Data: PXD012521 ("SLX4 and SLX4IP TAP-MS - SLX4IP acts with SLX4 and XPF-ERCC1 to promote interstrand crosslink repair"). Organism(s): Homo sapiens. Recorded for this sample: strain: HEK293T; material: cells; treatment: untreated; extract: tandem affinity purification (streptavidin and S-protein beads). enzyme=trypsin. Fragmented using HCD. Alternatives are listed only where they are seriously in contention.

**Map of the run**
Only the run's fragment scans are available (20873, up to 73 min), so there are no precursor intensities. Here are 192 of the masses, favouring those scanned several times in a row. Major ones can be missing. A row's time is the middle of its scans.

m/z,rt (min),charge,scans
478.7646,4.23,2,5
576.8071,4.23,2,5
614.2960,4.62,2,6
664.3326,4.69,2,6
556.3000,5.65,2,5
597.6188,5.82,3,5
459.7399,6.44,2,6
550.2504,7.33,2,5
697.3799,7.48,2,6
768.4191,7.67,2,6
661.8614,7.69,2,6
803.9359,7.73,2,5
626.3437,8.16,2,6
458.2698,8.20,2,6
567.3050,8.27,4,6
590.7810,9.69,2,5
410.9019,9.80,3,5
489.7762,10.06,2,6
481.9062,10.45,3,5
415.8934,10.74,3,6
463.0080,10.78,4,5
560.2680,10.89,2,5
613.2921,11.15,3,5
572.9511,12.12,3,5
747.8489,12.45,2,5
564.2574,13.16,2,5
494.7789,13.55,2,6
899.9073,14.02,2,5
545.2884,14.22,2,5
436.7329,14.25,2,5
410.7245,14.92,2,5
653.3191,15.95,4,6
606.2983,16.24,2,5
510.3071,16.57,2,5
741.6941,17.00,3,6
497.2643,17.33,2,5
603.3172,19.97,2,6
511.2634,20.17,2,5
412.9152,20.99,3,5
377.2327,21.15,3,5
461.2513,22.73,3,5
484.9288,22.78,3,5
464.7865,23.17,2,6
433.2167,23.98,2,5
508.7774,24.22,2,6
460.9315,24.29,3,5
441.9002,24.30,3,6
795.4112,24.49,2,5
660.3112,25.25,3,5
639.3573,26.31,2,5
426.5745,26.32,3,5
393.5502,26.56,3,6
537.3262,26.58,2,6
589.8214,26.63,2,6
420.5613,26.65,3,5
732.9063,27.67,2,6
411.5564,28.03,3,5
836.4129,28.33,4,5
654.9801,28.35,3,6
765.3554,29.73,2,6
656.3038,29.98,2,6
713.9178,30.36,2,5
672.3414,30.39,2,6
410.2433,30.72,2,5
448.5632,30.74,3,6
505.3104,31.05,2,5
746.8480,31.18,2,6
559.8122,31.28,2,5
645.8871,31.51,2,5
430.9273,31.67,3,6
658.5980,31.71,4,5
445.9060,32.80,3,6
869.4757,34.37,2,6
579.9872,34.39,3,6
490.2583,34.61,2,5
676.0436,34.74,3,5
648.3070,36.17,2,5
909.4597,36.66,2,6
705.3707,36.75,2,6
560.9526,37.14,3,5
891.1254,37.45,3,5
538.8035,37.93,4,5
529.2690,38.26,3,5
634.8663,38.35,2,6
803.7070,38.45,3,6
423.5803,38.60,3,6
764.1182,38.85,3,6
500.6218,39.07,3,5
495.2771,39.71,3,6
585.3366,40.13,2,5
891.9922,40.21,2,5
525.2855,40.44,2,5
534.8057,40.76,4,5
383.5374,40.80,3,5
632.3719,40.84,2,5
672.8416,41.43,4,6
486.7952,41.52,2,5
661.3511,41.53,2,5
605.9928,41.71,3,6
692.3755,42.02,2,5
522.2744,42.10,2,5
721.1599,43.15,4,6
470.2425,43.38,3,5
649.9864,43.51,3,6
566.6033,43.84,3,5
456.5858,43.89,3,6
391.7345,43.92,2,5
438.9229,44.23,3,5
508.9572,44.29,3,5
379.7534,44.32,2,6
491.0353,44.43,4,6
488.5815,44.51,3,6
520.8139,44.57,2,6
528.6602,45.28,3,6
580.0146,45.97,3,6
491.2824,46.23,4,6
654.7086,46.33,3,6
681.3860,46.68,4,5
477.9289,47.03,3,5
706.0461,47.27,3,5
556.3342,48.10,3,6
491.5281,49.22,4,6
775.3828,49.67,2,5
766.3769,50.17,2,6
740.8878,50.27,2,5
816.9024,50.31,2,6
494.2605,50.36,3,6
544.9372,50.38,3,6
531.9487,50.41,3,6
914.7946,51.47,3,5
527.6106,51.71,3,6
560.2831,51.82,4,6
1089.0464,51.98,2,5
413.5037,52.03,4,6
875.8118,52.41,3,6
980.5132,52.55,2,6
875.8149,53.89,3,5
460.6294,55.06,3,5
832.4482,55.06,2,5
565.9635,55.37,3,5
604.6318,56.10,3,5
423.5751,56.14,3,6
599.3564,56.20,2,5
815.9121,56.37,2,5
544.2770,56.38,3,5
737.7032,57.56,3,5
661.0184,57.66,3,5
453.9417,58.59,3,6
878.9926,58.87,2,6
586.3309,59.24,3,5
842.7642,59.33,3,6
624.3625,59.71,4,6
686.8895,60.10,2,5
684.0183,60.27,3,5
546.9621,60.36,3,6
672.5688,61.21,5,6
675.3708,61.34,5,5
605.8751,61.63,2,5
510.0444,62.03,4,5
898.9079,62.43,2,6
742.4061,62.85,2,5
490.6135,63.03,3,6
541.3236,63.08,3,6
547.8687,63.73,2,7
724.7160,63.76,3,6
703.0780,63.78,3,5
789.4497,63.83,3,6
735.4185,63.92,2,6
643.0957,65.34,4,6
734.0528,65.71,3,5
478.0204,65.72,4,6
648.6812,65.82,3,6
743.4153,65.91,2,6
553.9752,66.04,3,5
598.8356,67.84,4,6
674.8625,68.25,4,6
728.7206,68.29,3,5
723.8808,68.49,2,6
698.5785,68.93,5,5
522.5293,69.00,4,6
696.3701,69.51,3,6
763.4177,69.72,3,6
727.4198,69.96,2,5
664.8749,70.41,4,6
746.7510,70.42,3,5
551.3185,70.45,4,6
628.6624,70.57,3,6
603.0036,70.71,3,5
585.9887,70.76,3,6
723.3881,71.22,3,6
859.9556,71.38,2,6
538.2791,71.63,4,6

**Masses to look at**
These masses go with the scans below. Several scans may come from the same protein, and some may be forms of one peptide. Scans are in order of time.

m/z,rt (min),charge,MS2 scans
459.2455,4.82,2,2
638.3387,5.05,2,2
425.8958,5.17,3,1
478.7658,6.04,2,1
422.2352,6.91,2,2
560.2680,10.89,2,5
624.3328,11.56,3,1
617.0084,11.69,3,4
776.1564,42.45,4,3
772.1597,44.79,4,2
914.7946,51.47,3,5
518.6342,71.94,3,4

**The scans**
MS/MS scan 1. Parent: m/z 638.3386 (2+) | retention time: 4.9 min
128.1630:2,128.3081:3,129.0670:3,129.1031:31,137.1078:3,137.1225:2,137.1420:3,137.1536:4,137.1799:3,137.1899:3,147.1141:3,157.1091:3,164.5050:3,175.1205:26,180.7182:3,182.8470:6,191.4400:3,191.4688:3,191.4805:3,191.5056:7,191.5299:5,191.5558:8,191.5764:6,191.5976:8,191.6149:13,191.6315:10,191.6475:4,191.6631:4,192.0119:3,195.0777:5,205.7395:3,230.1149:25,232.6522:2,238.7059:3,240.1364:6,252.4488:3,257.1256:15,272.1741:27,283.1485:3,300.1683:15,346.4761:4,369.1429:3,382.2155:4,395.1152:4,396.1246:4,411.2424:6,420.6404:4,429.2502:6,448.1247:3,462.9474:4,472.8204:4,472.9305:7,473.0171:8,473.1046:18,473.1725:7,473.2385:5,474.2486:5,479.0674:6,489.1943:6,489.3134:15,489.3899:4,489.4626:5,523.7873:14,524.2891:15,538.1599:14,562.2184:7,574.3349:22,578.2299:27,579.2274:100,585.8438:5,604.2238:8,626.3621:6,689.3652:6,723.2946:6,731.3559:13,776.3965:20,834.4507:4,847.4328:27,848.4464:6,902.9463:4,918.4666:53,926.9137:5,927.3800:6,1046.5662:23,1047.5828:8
Annotated peaks:
mz,ion
175.12,y1
574.33,y5
689.37,y6
776.40,y7
847.43,y8
918.47,y9
1046.57,y10
523.79,y10²⁺
230.11,b2
429.25,b4
157.11,y1-H2O
411.24,b4-H2O
524.29,y10²⁺ isotope
Possible peptides:
- TQKAASN[+0.9840]GTQIR (confidence 0.99)

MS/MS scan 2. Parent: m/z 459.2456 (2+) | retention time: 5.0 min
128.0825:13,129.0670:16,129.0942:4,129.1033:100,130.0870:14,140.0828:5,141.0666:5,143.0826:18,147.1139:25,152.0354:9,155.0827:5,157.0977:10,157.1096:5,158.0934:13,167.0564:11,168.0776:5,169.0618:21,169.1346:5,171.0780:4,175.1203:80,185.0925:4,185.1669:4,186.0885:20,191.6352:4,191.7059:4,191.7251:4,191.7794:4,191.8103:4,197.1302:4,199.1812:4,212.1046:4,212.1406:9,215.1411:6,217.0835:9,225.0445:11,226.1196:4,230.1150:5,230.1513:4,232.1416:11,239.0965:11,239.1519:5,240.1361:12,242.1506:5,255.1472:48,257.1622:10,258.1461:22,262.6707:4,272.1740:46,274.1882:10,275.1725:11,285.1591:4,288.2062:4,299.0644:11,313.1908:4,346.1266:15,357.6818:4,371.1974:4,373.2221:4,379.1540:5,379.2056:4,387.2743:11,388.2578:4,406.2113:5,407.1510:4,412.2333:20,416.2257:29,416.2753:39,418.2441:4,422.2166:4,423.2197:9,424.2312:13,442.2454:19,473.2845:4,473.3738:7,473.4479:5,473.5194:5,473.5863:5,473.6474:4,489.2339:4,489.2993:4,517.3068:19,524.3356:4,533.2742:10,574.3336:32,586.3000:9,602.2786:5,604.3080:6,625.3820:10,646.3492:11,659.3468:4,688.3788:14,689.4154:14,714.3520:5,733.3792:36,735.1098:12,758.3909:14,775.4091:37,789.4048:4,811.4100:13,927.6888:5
Compared with scan 1, the neutral mass is about 358.19 Da lighter. The peaks in common include that scan's y1 and y5. Moved by the same mass: that scan's y10 to 688.38 (y6 here).
Annotated peaks:
mz,ion
175.12,y1
288.21,y2
574.33,y5
688.38,y6
775.41,y7
143.08,b2
230.12,b3
157.11,y1-H2O
158.09,y1-NH3
758.39,y7-NH3
379.21,y7-H2O²⁺
212.10,b3-H2O
Possible peptides:
- AASNGTQIR (confidence 0.99)

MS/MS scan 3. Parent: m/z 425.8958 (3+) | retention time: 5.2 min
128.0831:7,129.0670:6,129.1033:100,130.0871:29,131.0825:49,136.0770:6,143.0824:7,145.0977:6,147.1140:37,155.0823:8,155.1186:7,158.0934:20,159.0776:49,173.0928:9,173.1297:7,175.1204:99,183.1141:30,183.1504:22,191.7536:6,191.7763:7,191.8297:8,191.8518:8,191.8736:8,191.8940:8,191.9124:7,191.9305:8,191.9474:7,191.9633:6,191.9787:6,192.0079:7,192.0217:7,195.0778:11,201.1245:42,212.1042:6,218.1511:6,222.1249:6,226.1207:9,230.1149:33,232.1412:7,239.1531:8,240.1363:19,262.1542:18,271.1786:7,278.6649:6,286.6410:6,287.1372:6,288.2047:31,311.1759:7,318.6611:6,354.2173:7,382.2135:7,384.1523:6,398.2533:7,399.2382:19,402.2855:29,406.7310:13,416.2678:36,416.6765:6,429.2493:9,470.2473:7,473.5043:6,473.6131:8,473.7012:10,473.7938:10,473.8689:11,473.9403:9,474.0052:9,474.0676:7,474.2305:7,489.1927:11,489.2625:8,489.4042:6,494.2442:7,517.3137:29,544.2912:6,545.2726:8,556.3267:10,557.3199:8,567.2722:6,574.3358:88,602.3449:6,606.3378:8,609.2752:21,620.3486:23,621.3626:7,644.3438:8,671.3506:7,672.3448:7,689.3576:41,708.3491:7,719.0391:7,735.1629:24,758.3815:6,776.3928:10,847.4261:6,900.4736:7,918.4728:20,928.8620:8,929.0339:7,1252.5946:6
Same neutral mass as scan 1, in a different charge state and at about the same time. Recurring here: that scan's b2, b4, y1, y5, y6, y7, y8 and y9.
Annotated peaks:
mz,ion
175.12,y1
288.20,y2
416.27,y3
517.31,y4
574.34,y5
689.36,y6
776.39,y7
847.43,y8
918.47,y9
230.11,b2
429.25,b4
158.09,y1-NH3
271.18,y2-NH3
398.25,y3-H2O
399.24,y3-NH3
556.33,y5-H2O
278.66,y5-H2O²⁺
671.35,y6-H2O
672.34,y6-NH3
758.38,y7-H2O
900.47,y9-H2O
212.10,b2-H2O
287.14,int GTQ
Possible peptides:
- TQKAASN[+0.9840]GTQIR (confidence 0.99)

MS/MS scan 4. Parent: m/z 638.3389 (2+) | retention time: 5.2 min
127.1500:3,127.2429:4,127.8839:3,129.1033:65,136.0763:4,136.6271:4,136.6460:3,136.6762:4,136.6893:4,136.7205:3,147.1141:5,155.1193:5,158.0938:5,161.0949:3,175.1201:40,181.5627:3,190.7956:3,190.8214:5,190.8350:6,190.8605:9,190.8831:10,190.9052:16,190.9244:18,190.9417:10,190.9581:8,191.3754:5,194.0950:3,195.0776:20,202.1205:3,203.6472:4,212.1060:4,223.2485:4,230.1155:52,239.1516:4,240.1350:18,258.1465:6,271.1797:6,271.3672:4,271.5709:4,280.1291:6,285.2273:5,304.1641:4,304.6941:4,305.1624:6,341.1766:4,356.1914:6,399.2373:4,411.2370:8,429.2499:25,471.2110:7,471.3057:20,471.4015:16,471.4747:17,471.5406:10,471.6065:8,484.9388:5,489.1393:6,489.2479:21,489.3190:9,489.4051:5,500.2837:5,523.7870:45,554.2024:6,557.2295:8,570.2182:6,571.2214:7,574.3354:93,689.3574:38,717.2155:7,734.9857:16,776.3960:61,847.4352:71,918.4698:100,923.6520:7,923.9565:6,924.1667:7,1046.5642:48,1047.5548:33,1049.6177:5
The same precursor as scan 1 and at about the same time. Recurring here: that scan's y1, y5, y6, y7, y8, y9, y10 and y10²⁺.
Annotated peaks:
mz,ion
175.12,y1
574.34,y5
689.36,y6
776.40,y7
847.44,y8
918.47,y9
1046.56,y10
523.79,y10²⁺
230.12,b2
429.25,b4
500.28,b5
158.09,y1-NH3
271.18,y2-NH3
399.24,y3-NH3
212.11,b2-H2O
411.24,b4-H2O
202.12,a2
Possible peptides:
- TQKAASN[+0.9840]GTQIR (confidence 0.99)

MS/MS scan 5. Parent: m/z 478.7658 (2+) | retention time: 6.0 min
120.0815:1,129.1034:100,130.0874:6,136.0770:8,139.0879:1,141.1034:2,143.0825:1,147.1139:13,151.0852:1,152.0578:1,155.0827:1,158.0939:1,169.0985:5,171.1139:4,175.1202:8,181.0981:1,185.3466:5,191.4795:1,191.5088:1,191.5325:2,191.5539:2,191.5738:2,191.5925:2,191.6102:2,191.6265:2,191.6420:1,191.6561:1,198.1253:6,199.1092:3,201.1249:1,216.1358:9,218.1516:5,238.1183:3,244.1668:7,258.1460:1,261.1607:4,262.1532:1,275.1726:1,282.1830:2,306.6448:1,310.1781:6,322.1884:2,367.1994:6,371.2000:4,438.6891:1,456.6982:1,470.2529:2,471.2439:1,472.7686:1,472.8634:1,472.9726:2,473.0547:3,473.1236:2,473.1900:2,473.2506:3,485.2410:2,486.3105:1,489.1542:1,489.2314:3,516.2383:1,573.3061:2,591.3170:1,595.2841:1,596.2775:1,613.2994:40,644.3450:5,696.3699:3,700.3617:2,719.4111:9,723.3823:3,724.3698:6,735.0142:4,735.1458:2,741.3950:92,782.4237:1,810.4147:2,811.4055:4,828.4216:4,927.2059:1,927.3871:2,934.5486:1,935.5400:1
Annotated peaks:
mz,ion
147.11,y1
261.16,y2
700.36,y6
828.42,y7
371.20,b3
696.37,b6
810.41,b7
129.10,y1-H2O
130.09,y1-NH3
811.41,y7-NH3
782.42,a7
470.25,parent-NH3²⁺
Possible peptides:
- KQNDIPNK (confidence 0.90)

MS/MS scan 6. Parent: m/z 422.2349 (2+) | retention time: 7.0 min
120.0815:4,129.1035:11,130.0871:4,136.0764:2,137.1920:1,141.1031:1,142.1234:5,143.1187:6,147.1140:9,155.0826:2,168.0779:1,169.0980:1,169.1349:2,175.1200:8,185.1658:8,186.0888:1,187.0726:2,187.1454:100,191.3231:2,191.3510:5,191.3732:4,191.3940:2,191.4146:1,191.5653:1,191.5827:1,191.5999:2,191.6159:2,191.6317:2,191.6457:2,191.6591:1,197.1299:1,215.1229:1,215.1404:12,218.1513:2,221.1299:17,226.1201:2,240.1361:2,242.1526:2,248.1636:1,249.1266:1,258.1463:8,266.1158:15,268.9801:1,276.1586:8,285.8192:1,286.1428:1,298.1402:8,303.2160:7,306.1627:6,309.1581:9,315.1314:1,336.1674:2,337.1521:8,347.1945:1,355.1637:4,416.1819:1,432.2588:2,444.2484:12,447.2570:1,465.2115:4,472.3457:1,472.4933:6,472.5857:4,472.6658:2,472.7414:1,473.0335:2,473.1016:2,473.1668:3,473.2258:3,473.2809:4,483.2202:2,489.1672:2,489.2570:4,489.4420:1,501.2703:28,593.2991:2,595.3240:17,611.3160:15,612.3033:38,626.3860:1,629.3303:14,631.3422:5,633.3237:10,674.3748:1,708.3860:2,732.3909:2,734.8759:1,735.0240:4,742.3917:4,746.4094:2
Annotated peaks:
mz,ion
147.11,y1
276.16,y2
347.19,y3
444.25,y4
501.27,y5
629.33,y6
215.14,b2
129.10,y1-H2O
130.09,y1-NH3
258.15,y2-H2O
611.32,y6-H2O
612.30,y6-NH3
306.16,y6-H2O²⁺
197.13,b2-H2O
187.15,a2
141.10,int PA-CO
155.08,int GP
169.10,int PA
186.09,int QG
226.12,int GPA
242.15,int LQ
298.14,int PAE
355.16,int GPAE
Possible peptides:
- TLQGPAEK (confidence 0.99)

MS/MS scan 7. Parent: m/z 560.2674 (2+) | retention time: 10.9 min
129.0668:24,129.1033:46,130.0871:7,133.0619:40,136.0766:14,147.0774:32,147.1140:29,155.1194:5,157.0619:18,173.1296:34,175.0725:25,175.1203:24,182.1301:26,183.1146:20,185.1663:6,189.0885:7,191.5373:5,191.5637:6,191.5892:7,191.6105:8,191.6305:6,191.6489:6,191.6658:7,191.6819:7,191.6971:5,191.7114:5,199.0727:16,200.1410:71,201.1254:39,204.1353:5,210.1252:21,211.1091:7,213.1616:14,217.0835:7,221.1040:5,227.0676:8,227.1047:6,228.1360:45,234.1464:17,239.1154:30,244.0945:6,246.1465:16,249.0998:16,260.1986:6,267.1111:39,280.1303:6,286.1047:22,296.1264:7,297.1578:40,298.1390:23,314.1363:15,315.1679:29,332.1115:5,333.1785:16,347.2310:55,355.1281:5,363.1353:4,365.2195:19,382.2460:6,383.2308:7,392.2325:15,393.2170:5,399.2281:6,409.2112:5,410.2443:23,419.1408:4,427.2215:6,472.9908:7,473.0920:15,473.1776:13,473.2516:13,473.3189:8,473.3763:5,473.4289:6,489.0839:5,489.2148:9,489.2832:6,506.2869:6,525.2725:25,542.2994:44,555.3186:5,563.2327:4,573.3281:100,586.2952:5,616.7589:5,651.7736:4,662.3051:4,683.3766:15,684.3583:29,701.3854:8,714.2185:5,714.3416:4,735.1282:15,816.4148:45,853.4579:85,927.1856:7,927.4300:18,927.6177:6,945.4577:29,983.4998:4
Annotated peaks:
mz,ion
147.11,y1
260.20,y2
347.23,y3
573.33,y5
701.39,y6
816.41,y7
945.46,y8
175.07,b2
419.14,b4
129.10,y1-H2O
130.09,y1-NH3
555.32,y5-H2O
683.38,y6-H2O
684.36,y6-NH3
157.06,b2-H2O
286.10,b3-H2O
147.08,a2
296.13,int PES-H2O
314.14,int PES
332.11,int SED
427.22,int PESL
Possible peptides:
- SSEDQPESLK (confidence 0.99)

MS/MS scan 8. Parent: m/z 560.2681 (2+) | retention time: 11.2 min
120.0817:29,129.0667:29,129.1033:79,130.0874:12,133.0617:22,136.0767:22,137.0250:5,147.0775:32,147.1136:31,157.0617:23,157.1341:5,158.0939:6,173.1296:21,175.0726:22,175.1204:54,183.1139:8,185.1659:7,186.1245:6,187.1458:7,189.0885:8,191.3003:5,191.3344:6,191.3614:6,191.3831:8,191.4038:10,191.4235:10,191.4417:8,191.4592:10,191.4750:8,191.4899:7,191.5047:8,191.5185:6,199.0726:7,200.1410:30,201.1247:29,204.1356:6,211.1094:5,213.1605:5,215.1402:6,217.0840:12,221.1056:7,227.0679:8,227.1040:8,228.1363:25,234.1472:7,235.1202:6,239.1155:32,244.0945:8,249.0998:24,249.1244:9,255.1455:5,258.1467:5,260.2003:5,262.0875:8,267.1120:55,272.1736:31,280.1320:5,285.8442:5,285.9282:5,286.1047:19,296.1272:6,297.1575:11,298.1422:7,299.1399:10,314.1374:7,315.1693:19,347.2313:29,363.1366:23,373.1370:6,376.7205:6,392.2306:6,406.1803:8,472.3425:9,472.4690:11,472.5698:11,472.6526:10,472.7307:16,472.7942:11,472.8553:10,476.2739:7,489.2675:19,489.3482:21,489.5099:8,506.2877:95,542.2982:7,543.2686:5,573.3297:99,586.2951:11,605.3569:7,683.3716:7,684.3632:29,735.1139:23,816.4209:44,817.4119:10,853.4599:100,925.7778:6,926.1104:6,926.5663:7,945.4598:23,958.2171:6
Same precursor as scan 7 and at about the same time. Recurring here: scan 7's b2, y1, y2, y3, y5, y7 and y8.
Annotated peaks:
mz,ion
147.11,y1
260.20,y2
347.23,y3
476.27,y4
573.33,y5
816.42,y7
945.46,y8
175.07,b2
129.10,y1-H2O
130.09,y1-NH3
683.37,y6-H2O
684.36,y6-NH3
157.06,b2-H2O
286.10,b3-H2O
147.08,a2
296.13,int PES-H2O
314.14,int PES
373.14,int EDQ
Possible peptides:
- SSEDQPESLK (confidence 0.99)

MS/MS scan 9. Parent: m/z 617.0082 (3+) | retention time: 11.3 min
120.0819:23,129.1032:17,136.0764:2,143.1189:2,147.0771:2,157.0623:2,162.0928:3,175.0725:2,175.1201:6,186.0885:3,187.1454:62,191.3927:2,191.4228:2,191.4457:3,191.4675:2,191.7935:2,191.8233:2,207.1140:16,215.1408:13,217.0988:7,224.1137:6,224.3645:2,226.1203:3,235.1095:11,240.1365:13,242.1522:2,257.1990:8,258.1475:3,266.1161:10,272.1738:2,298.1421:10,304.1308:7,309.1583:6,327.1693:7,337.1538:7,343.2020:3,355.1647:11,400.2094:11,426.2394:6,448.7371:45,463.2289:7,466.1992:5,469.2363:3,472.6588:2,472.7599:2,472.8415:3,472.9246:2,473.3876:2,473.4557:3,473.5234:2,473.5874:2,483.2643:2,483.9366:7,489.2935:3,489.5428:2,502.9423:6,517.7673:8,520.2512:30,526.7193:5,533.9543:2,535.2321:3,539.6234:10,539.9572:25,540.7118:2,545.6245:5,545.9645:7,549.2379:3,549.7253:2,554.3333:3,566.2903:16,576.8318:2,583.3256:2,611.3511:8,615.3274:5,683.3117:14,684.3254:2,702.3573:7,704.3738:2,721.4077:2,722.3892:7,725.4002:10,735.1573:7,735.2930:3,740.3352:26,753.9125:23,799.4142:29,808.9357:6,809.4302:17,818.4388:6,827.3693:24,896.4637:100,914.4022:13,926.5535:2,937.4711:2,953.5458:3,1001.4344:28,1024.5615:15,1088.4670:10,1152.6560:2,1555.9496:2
Annotated peaks:
mz,ion
175.12,y1
272.17,y2
615.33,y6
702.36,y7
799.41,y8
400.21,y8²⁺
896.46,y9
448.74,y9²⁺
1024.56,y10
1152.66,y11
576.83,y11²⁺
725.40,y14²⁺
502.94,y15³⁺
583.33,y17³⁺
215.14,b2
343.20,b3
953.55,b9
753.91,b15²⁺
808.94,y16-H2O²⁺
809.43,y16-NH3²⁺
187.15,a2
186.09,int QG
226.12,int GPA
240.14,int EK-H2O
242.15,int LQ
257.20,int KK
258.15,int EK
298.14,int PAE
355.16,int GPAE
426.24,int PAEK
554.33,int PAEKK
Possible peptides:
- TLQGPAEKKPPSGSQAPR (confidence 0.99)

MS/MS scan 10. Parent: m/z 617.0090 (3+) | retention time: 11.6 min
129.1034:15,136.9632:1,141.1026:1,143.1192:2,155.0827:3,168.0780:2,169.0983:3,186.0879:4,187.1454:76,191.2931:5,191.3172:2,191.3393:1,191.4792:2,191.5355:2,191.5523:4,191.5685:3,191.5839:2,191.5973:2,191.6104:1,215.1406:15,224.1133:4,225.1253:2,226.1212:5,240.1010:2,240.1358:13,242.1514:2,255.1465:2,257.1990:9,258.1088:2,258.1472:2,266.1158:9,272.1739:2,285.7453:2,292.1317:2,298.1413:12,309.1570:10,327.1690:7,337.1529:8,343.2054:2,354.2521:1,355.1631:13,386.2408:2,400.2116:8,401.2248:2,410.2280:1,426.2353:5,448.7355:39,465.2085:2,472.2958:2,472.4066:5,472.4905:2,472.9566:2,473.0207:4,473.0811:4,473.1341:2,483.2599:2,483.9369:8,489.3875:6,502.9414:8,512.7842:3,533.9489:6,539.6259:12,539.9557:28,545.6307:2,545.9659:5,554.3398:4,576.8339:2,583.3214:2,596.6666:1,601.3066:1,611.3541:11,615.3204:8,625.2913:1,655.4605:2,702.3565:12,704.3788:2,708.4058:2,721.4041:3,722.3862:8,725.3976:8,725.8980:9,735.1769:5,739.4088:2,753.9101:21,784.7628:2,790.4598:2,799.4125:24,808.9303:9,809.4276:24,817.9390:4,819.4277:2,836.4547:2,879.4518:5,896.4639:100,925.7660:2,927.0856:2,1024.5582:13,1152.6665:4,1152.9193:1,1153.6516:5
Same precursor as scan 9 and at about the same time. The peaks in common include scan 9's y9, y9²⁺, y10, y11, y11²⁺, y14²⁺, y15³⁺ and y17³⁺.
Annotated peaks:
mz,ion
272.17,y2
615.32,y6
702.36,y7
799.41,y8
400.21,y8²⁺
896.46,y9
448.74,y9²⁺
1024.56,y10
512.78,y10²⁺
1152.67,y11
576.83,y11²⁺
725.40,y14²⁺
502.94,y15³⁺
817.94,y16²⁺
545.63,y16³⁺
583.32,y17³⁺
215.14,b2
753.91,b15²⁺
255.15,y2-NH3
808.93,y16-H2O²⁺
809.43,y16-NH3²⁺
187.15,a2
141.10,int PA-CO
155.08,int GP
169.10,int PA
186.09,int QG
226.12,int GPA
240.14,int EK-H2O
242.15,int LQ
257.20,int KK
258.15,int EK
298.14,int PAE
354.25,int KKP
355.16,int GPAE
386.24,int EKK
426.24,int PAEK
545.97,y16³⁺ isotope
725.90,y14²⁺ isotope
Possible peptides:
- TLQGPAEKKPPSGSQAPR (confidence 0.99)

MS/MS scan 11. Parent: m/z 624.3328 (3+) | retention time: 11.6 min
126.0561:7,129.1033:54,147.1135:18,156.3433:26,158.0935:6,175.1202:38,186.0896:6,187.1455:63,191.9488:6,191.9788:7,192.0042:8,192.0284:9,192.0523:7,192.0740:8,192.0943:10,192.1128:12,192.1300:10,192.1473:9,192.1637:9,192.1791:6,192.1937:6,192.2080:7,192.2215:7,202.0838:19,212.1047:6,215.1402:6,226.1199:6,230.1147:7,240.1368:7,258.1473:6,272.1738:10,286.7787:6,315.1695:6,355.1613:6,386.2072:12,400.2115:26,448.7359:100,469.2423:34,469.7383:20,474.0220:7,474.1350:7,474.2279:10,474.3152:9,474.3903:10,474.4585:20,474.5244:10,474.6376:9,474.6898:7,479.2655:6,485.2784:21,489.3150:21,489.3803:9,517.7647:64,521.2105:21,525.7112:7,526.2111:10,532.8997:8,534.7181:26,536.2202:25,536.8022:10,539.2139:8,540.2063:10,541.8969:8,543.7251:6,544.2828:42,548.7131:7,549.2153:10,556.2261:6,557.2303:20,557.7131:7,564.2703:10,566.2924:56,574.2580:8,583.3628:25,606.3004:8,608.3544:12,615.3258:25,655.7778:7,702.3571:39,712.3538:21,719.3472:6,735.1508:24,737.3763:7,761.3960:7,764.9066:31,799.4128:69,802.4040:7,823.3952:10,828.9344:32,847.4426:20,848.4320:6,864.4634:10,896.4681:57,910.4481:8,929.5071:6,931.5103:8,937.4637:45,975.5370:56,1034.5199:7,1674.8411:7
Compared with scan 10, this peptide measures about 21.97 Da heavier. Recurring here: scan 10's b2, y2, y6, y7, y8, y8²⁺, y9 and y9²⁺. Moved by the same mass, divided by the ion's charge: scan 10's y16²⁺ to 828.93.
Annotated peaks:
mz,ion
175.12,y1
272.17,y2
615.33,y6
702.36,y7
799.41,y8
400.21,y8²⁺
896.47,y9
448.74,y9²⁺
764.91,y15²⁺
828.93,y16²⁺
215.14,b2
719.35,b7
847.44,b8
975.54,b9
536.80,b10²⁺
158.09,y1-NH3
479.27,b5-H2O
187.15,a2
226.12,int GPA
Possible peptides:
- TLQGPAEKKPPSGSQAPR, carrying a sodium ion in place of a proton (+21.982 Da) at an undetermined site (confidence 0.90)

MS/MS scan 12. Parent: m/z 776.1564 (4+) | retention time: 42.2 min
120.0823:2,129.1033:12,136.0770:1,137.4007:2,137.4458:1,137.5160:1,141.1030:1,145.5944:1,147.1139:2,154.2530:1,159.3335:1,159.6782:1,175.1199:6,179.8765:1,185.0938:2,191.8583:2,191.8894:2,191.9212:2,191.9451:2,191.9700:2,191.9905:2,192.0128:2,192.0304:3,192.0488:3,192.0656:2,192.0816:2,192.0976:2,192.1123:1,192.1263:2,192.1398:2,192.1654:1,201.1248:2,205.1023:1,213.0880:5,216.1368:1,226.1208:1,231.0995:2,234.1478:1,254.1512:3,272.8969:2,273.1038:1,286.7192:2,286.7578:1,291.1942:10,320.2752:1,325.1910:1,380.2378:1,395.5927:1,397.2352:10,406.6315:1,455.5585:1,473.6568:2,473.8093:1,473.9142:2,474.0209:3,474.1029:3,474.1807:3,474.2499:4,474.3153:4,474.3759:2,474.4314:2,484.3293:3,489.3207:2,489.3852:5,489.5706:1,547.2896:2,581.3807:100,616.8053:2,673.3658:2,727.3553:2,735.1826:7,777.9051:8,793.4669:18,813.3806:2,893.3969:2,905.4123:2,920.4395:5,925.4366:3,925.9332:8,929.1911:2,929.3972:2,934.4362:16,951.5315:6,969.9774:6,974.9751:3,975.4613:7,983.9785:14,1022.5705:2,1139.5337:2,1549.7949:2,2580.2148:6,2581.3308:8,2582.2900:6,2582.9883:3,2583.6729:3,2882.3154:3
Annotated peaks:
mz,ion
175.12,y1
484.33,y4
581.38,y5
291.19,y5²⁺
793.47,y7
397.24,y7²⁺
951.53,y9
1022.57,y10
201.12,b2
547.29,b4
727.36,b13²⁺
934.44,b18²⁺
983.98,b19²⁺
925.44,b18-H2O²⁺
925.93,b18-NH3²⁺
974.98,b19-H2O²⁺
975.46,b19-NH3²⁺
185.09,int PD-CO
213.09,int PD
Possible peptides:
- VTKW[+31.9898]QASEPAHSVNGEGGVLASAPDPPVLR (confidence 0.40)

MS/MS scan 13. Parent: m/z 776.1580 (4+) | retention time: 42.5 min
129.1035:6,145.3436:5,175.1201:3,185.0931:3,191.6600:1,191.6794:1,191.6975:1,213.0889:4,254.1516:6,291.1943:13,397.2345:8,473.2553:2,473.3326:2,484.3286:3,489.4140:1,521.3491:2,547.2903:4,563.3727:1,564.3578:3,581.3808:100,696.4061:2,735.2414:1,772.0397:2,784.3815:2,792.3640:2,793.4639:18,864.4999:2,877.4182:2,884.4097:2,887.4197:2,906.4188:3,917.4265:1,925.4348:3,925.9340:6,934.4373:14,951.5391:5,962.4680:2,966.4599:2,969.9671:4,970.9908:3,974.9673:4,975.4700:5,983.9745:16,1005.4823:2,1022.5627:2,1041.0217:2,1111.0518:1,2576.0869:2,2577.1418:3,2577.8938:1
Annotated peaks:
mz,ion
175.12,y1
484.33,y4
581.38,y5
291.19,y5²⁺
696.41,y6
793.46,y7
397.23,y7²⁺
864.50,y8
951.54,y9
1022.56,y10
547.29,b4
962.47,b8
784.38,b14²⁺
877.42,b16²⁺
934.44,b18²⁺
983.97,b19²⁺
564.36,y5-NH3
925.43,b18-H2O²⁺
925.93,b18-NH3²⁺
974.97,b19-H2O²⁺
975.47,b19-NH3²⁺
185.09,int PD-CO
213.09,int PD
Possible peptides:
- VTKW[+31.9898]QASEPAHSVNGEGGVLASAPDPPVLR (confidence 0.40)

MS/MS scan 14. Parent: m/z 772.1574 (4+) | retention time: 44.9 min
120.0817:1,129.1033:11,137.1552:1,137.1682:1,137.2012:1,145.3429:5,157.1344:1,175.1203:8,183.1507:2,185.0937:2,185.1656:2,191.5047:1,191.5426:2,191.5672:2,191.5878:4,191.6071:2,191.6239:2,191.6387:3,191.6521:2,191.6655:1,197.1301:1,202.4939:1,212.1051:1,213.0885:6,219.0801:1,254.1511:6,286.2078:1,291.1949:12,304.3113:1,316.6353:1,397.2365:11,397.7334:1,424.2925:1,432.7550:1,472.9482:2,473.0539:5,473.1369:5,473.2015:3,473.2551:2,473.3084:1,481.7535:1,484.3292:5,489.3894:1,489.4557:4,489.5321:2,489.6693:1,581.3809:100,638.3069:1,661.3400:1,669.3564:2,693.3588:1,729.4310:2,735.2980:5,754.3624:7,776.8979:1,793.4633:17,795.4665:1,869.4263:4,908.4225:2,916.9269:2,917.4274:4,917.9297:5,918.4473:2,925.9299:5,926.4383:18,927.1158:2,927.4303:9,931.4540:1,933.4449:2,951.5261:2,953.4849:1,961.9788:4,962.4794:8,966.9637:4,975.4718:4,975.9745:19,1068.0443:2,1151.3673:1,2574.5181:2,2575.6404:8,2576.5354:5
Annotated peaks:
mz,ion
175.12,y1
484.33,y4
581.38,y5
291.19,y5²⁺
793.46,y7
397.24,y7²⁺
432.76,y8²⁺
951.53,y9
869.43,b16²⁺
926.44,b18²⁺
975.97,b19²⁺
1068.04,b21²⁺
917.43,b18-H2O²⁺
917.93,b18-NH3²⁺
966.96,b19-H2O²⁺
185.09,int PD-CO
197.13,int PV
213.09,int PD
Possible peptides:
- VTKW[+15.9949]QASEPAHSVNGEGGVLASAPDPPVLR (confidence 0.20)
- VTKWQASEPAH[+15.9949]SVNGEGGVLASAPDPPVLR (confidence 0.05)
- VTKWQASEP[+15.9949]AHSVNGEGGVLASAPDPPVLR (confidence 0.05)

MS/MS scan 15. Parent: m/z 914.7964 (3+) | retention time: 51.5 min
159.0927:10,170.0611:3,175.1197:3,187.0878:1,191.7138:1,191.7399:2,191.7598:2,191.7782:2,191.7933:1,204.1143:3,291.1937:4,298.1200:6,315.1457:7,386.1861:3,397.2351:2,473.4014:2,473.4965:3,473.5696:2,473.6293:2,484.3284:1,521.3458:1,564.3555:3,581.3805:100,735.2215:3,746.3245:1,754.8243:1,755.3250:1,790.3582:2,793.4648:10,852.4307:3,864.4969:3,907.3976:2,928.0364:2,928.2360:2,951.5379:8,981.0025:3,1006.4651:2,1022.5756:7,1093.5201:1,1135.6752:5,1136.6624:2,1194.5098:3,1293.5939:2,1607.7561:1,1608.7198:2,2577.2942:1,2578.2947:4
Annotated peaks:
mz,ion
175.12,y1
484.33,y4
581.38,y5
291.19,y5²⁺
793.46,y7
397.24,y7²⁺
864.50,y8
951.54,y9
1022.58,y10
1135.68,y11
315.15,b2
386.19,b3
907.40,b8
1093.52,b10
754.82,b15²⁺
564.36,y5-NH3
298.12,b2-NH3
746.32,b15-NH3²⁺
159.09,imm W
755.33,b15²⁺ isotope
Possible peptides:
- WQASEPAHSVN[+0.9840]GEGGVLASAPDPPVLR (confidence 0.90)

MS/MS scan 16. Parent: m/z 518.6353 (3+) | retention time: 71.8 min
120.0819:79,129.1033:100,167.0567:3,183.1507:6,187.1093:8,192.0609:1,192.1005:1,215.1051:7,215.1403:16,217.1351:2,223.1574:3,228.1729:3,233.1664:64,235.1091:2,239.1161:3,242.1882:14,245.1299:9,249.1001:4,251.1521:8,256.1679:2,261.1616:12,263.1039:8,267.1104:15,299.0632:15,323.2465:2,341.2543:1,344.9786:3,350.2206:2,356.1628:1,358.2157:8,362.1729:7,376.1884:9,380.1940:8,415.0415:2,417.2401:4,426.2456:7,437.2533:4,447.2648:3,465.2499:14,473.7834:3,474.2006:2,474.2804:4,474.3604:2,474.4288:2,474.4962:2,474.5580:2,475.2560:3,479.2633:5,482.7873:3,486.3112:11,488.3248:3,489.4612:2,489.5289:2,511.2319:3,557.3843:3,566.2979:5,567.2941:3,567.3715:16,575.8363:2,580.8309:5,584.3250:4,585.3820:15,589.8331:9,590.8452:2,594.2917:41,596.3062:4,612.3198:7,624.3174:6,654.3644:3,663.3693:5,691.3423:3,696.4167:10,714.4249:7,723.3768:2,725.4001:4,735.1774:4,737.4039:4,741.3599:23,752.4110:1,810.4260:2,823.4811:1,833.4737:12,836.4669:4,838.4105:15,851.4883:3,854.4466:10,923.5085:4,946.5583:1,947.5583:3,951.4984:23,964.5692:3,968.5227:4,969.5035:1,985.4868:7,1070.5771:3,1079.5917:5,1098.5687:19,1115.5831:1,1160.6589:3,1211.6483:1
Annotated peaks:
mz,ion
215.14,y2
261.16,b2
376.19,b3
475.26,b4
725.40,b6
854.45,b7
951.50,b8
1098.57,b9
1211.65,b10
233.17,a2
447.26,a4
923.51,a8
1070.58,a9
341.25,int LKV
350.22,int VLH
358.22,int PFL
362.17,int FDV
380.19,int LHE
465.25,int DVLH
479.26,int VLHE
486.31,int PFLK
488.32,int FLKV
511.23,int HEPF
585.38,int PFLKV
120.08,imm F
Possible peptides:
- LFDVLHEPFLKVP (confidence 0.40)

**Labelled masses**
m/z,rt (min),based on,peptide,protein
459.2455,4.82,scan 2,AASNGTQIR,SLX4
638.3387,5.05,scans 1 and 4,TQKAASN[+0.9840]GTQIR,SLX4
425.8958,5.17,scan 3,TQKAASN[+0.9840]GTQIR,SLX4
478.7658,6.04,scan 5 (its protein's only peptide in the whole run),KQNDIPNK,NEDD4 (rests on one peptide)
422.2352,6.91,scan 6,TLQGPAEK,SLX4
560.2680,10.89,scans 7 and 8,SSEDQPESLK,SLX4
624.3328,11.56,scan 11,TLQGPAEKKPPSGSQAPR + a sodium ion in place of a proton (+21.982 Da) (site open),SLX4
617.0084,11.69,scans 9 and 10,TLQGPAEKKPPSGSQAPR,SLX4
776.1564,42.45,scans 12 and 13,VTKW[+31.9898]QASEPAHSVNGEGGVLASAPDPPVLR (only a guess),"SLX4, if the peptide is right"
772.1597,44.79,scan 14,VTKW[+15.9949]QASEPAHSVNGEGGVLASAPDPPVLR (only a guess),"SLX4, if the peptide is right"
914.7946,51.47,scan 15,WQASEPAHSVN[+0.9840]GEGGVLASAPDPPVLR,SLX4
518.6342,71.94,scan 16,LFDVLHEPFLKVP (only a guess),"ERCC1, if the peptide is right"

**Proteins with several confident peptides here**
- Scans 1, 2, 3, 4, 6, 7, 8, 9, 10, 11 and 15: 6 peptides of Structure-specific endonuclease subunit SLX4 (SLX4, Q8IY92). These scans cover residues 30-39, 76-87, 102-119 and 128-154 of its 1834 residues. Scans 12, 13 and 14 may belong here too.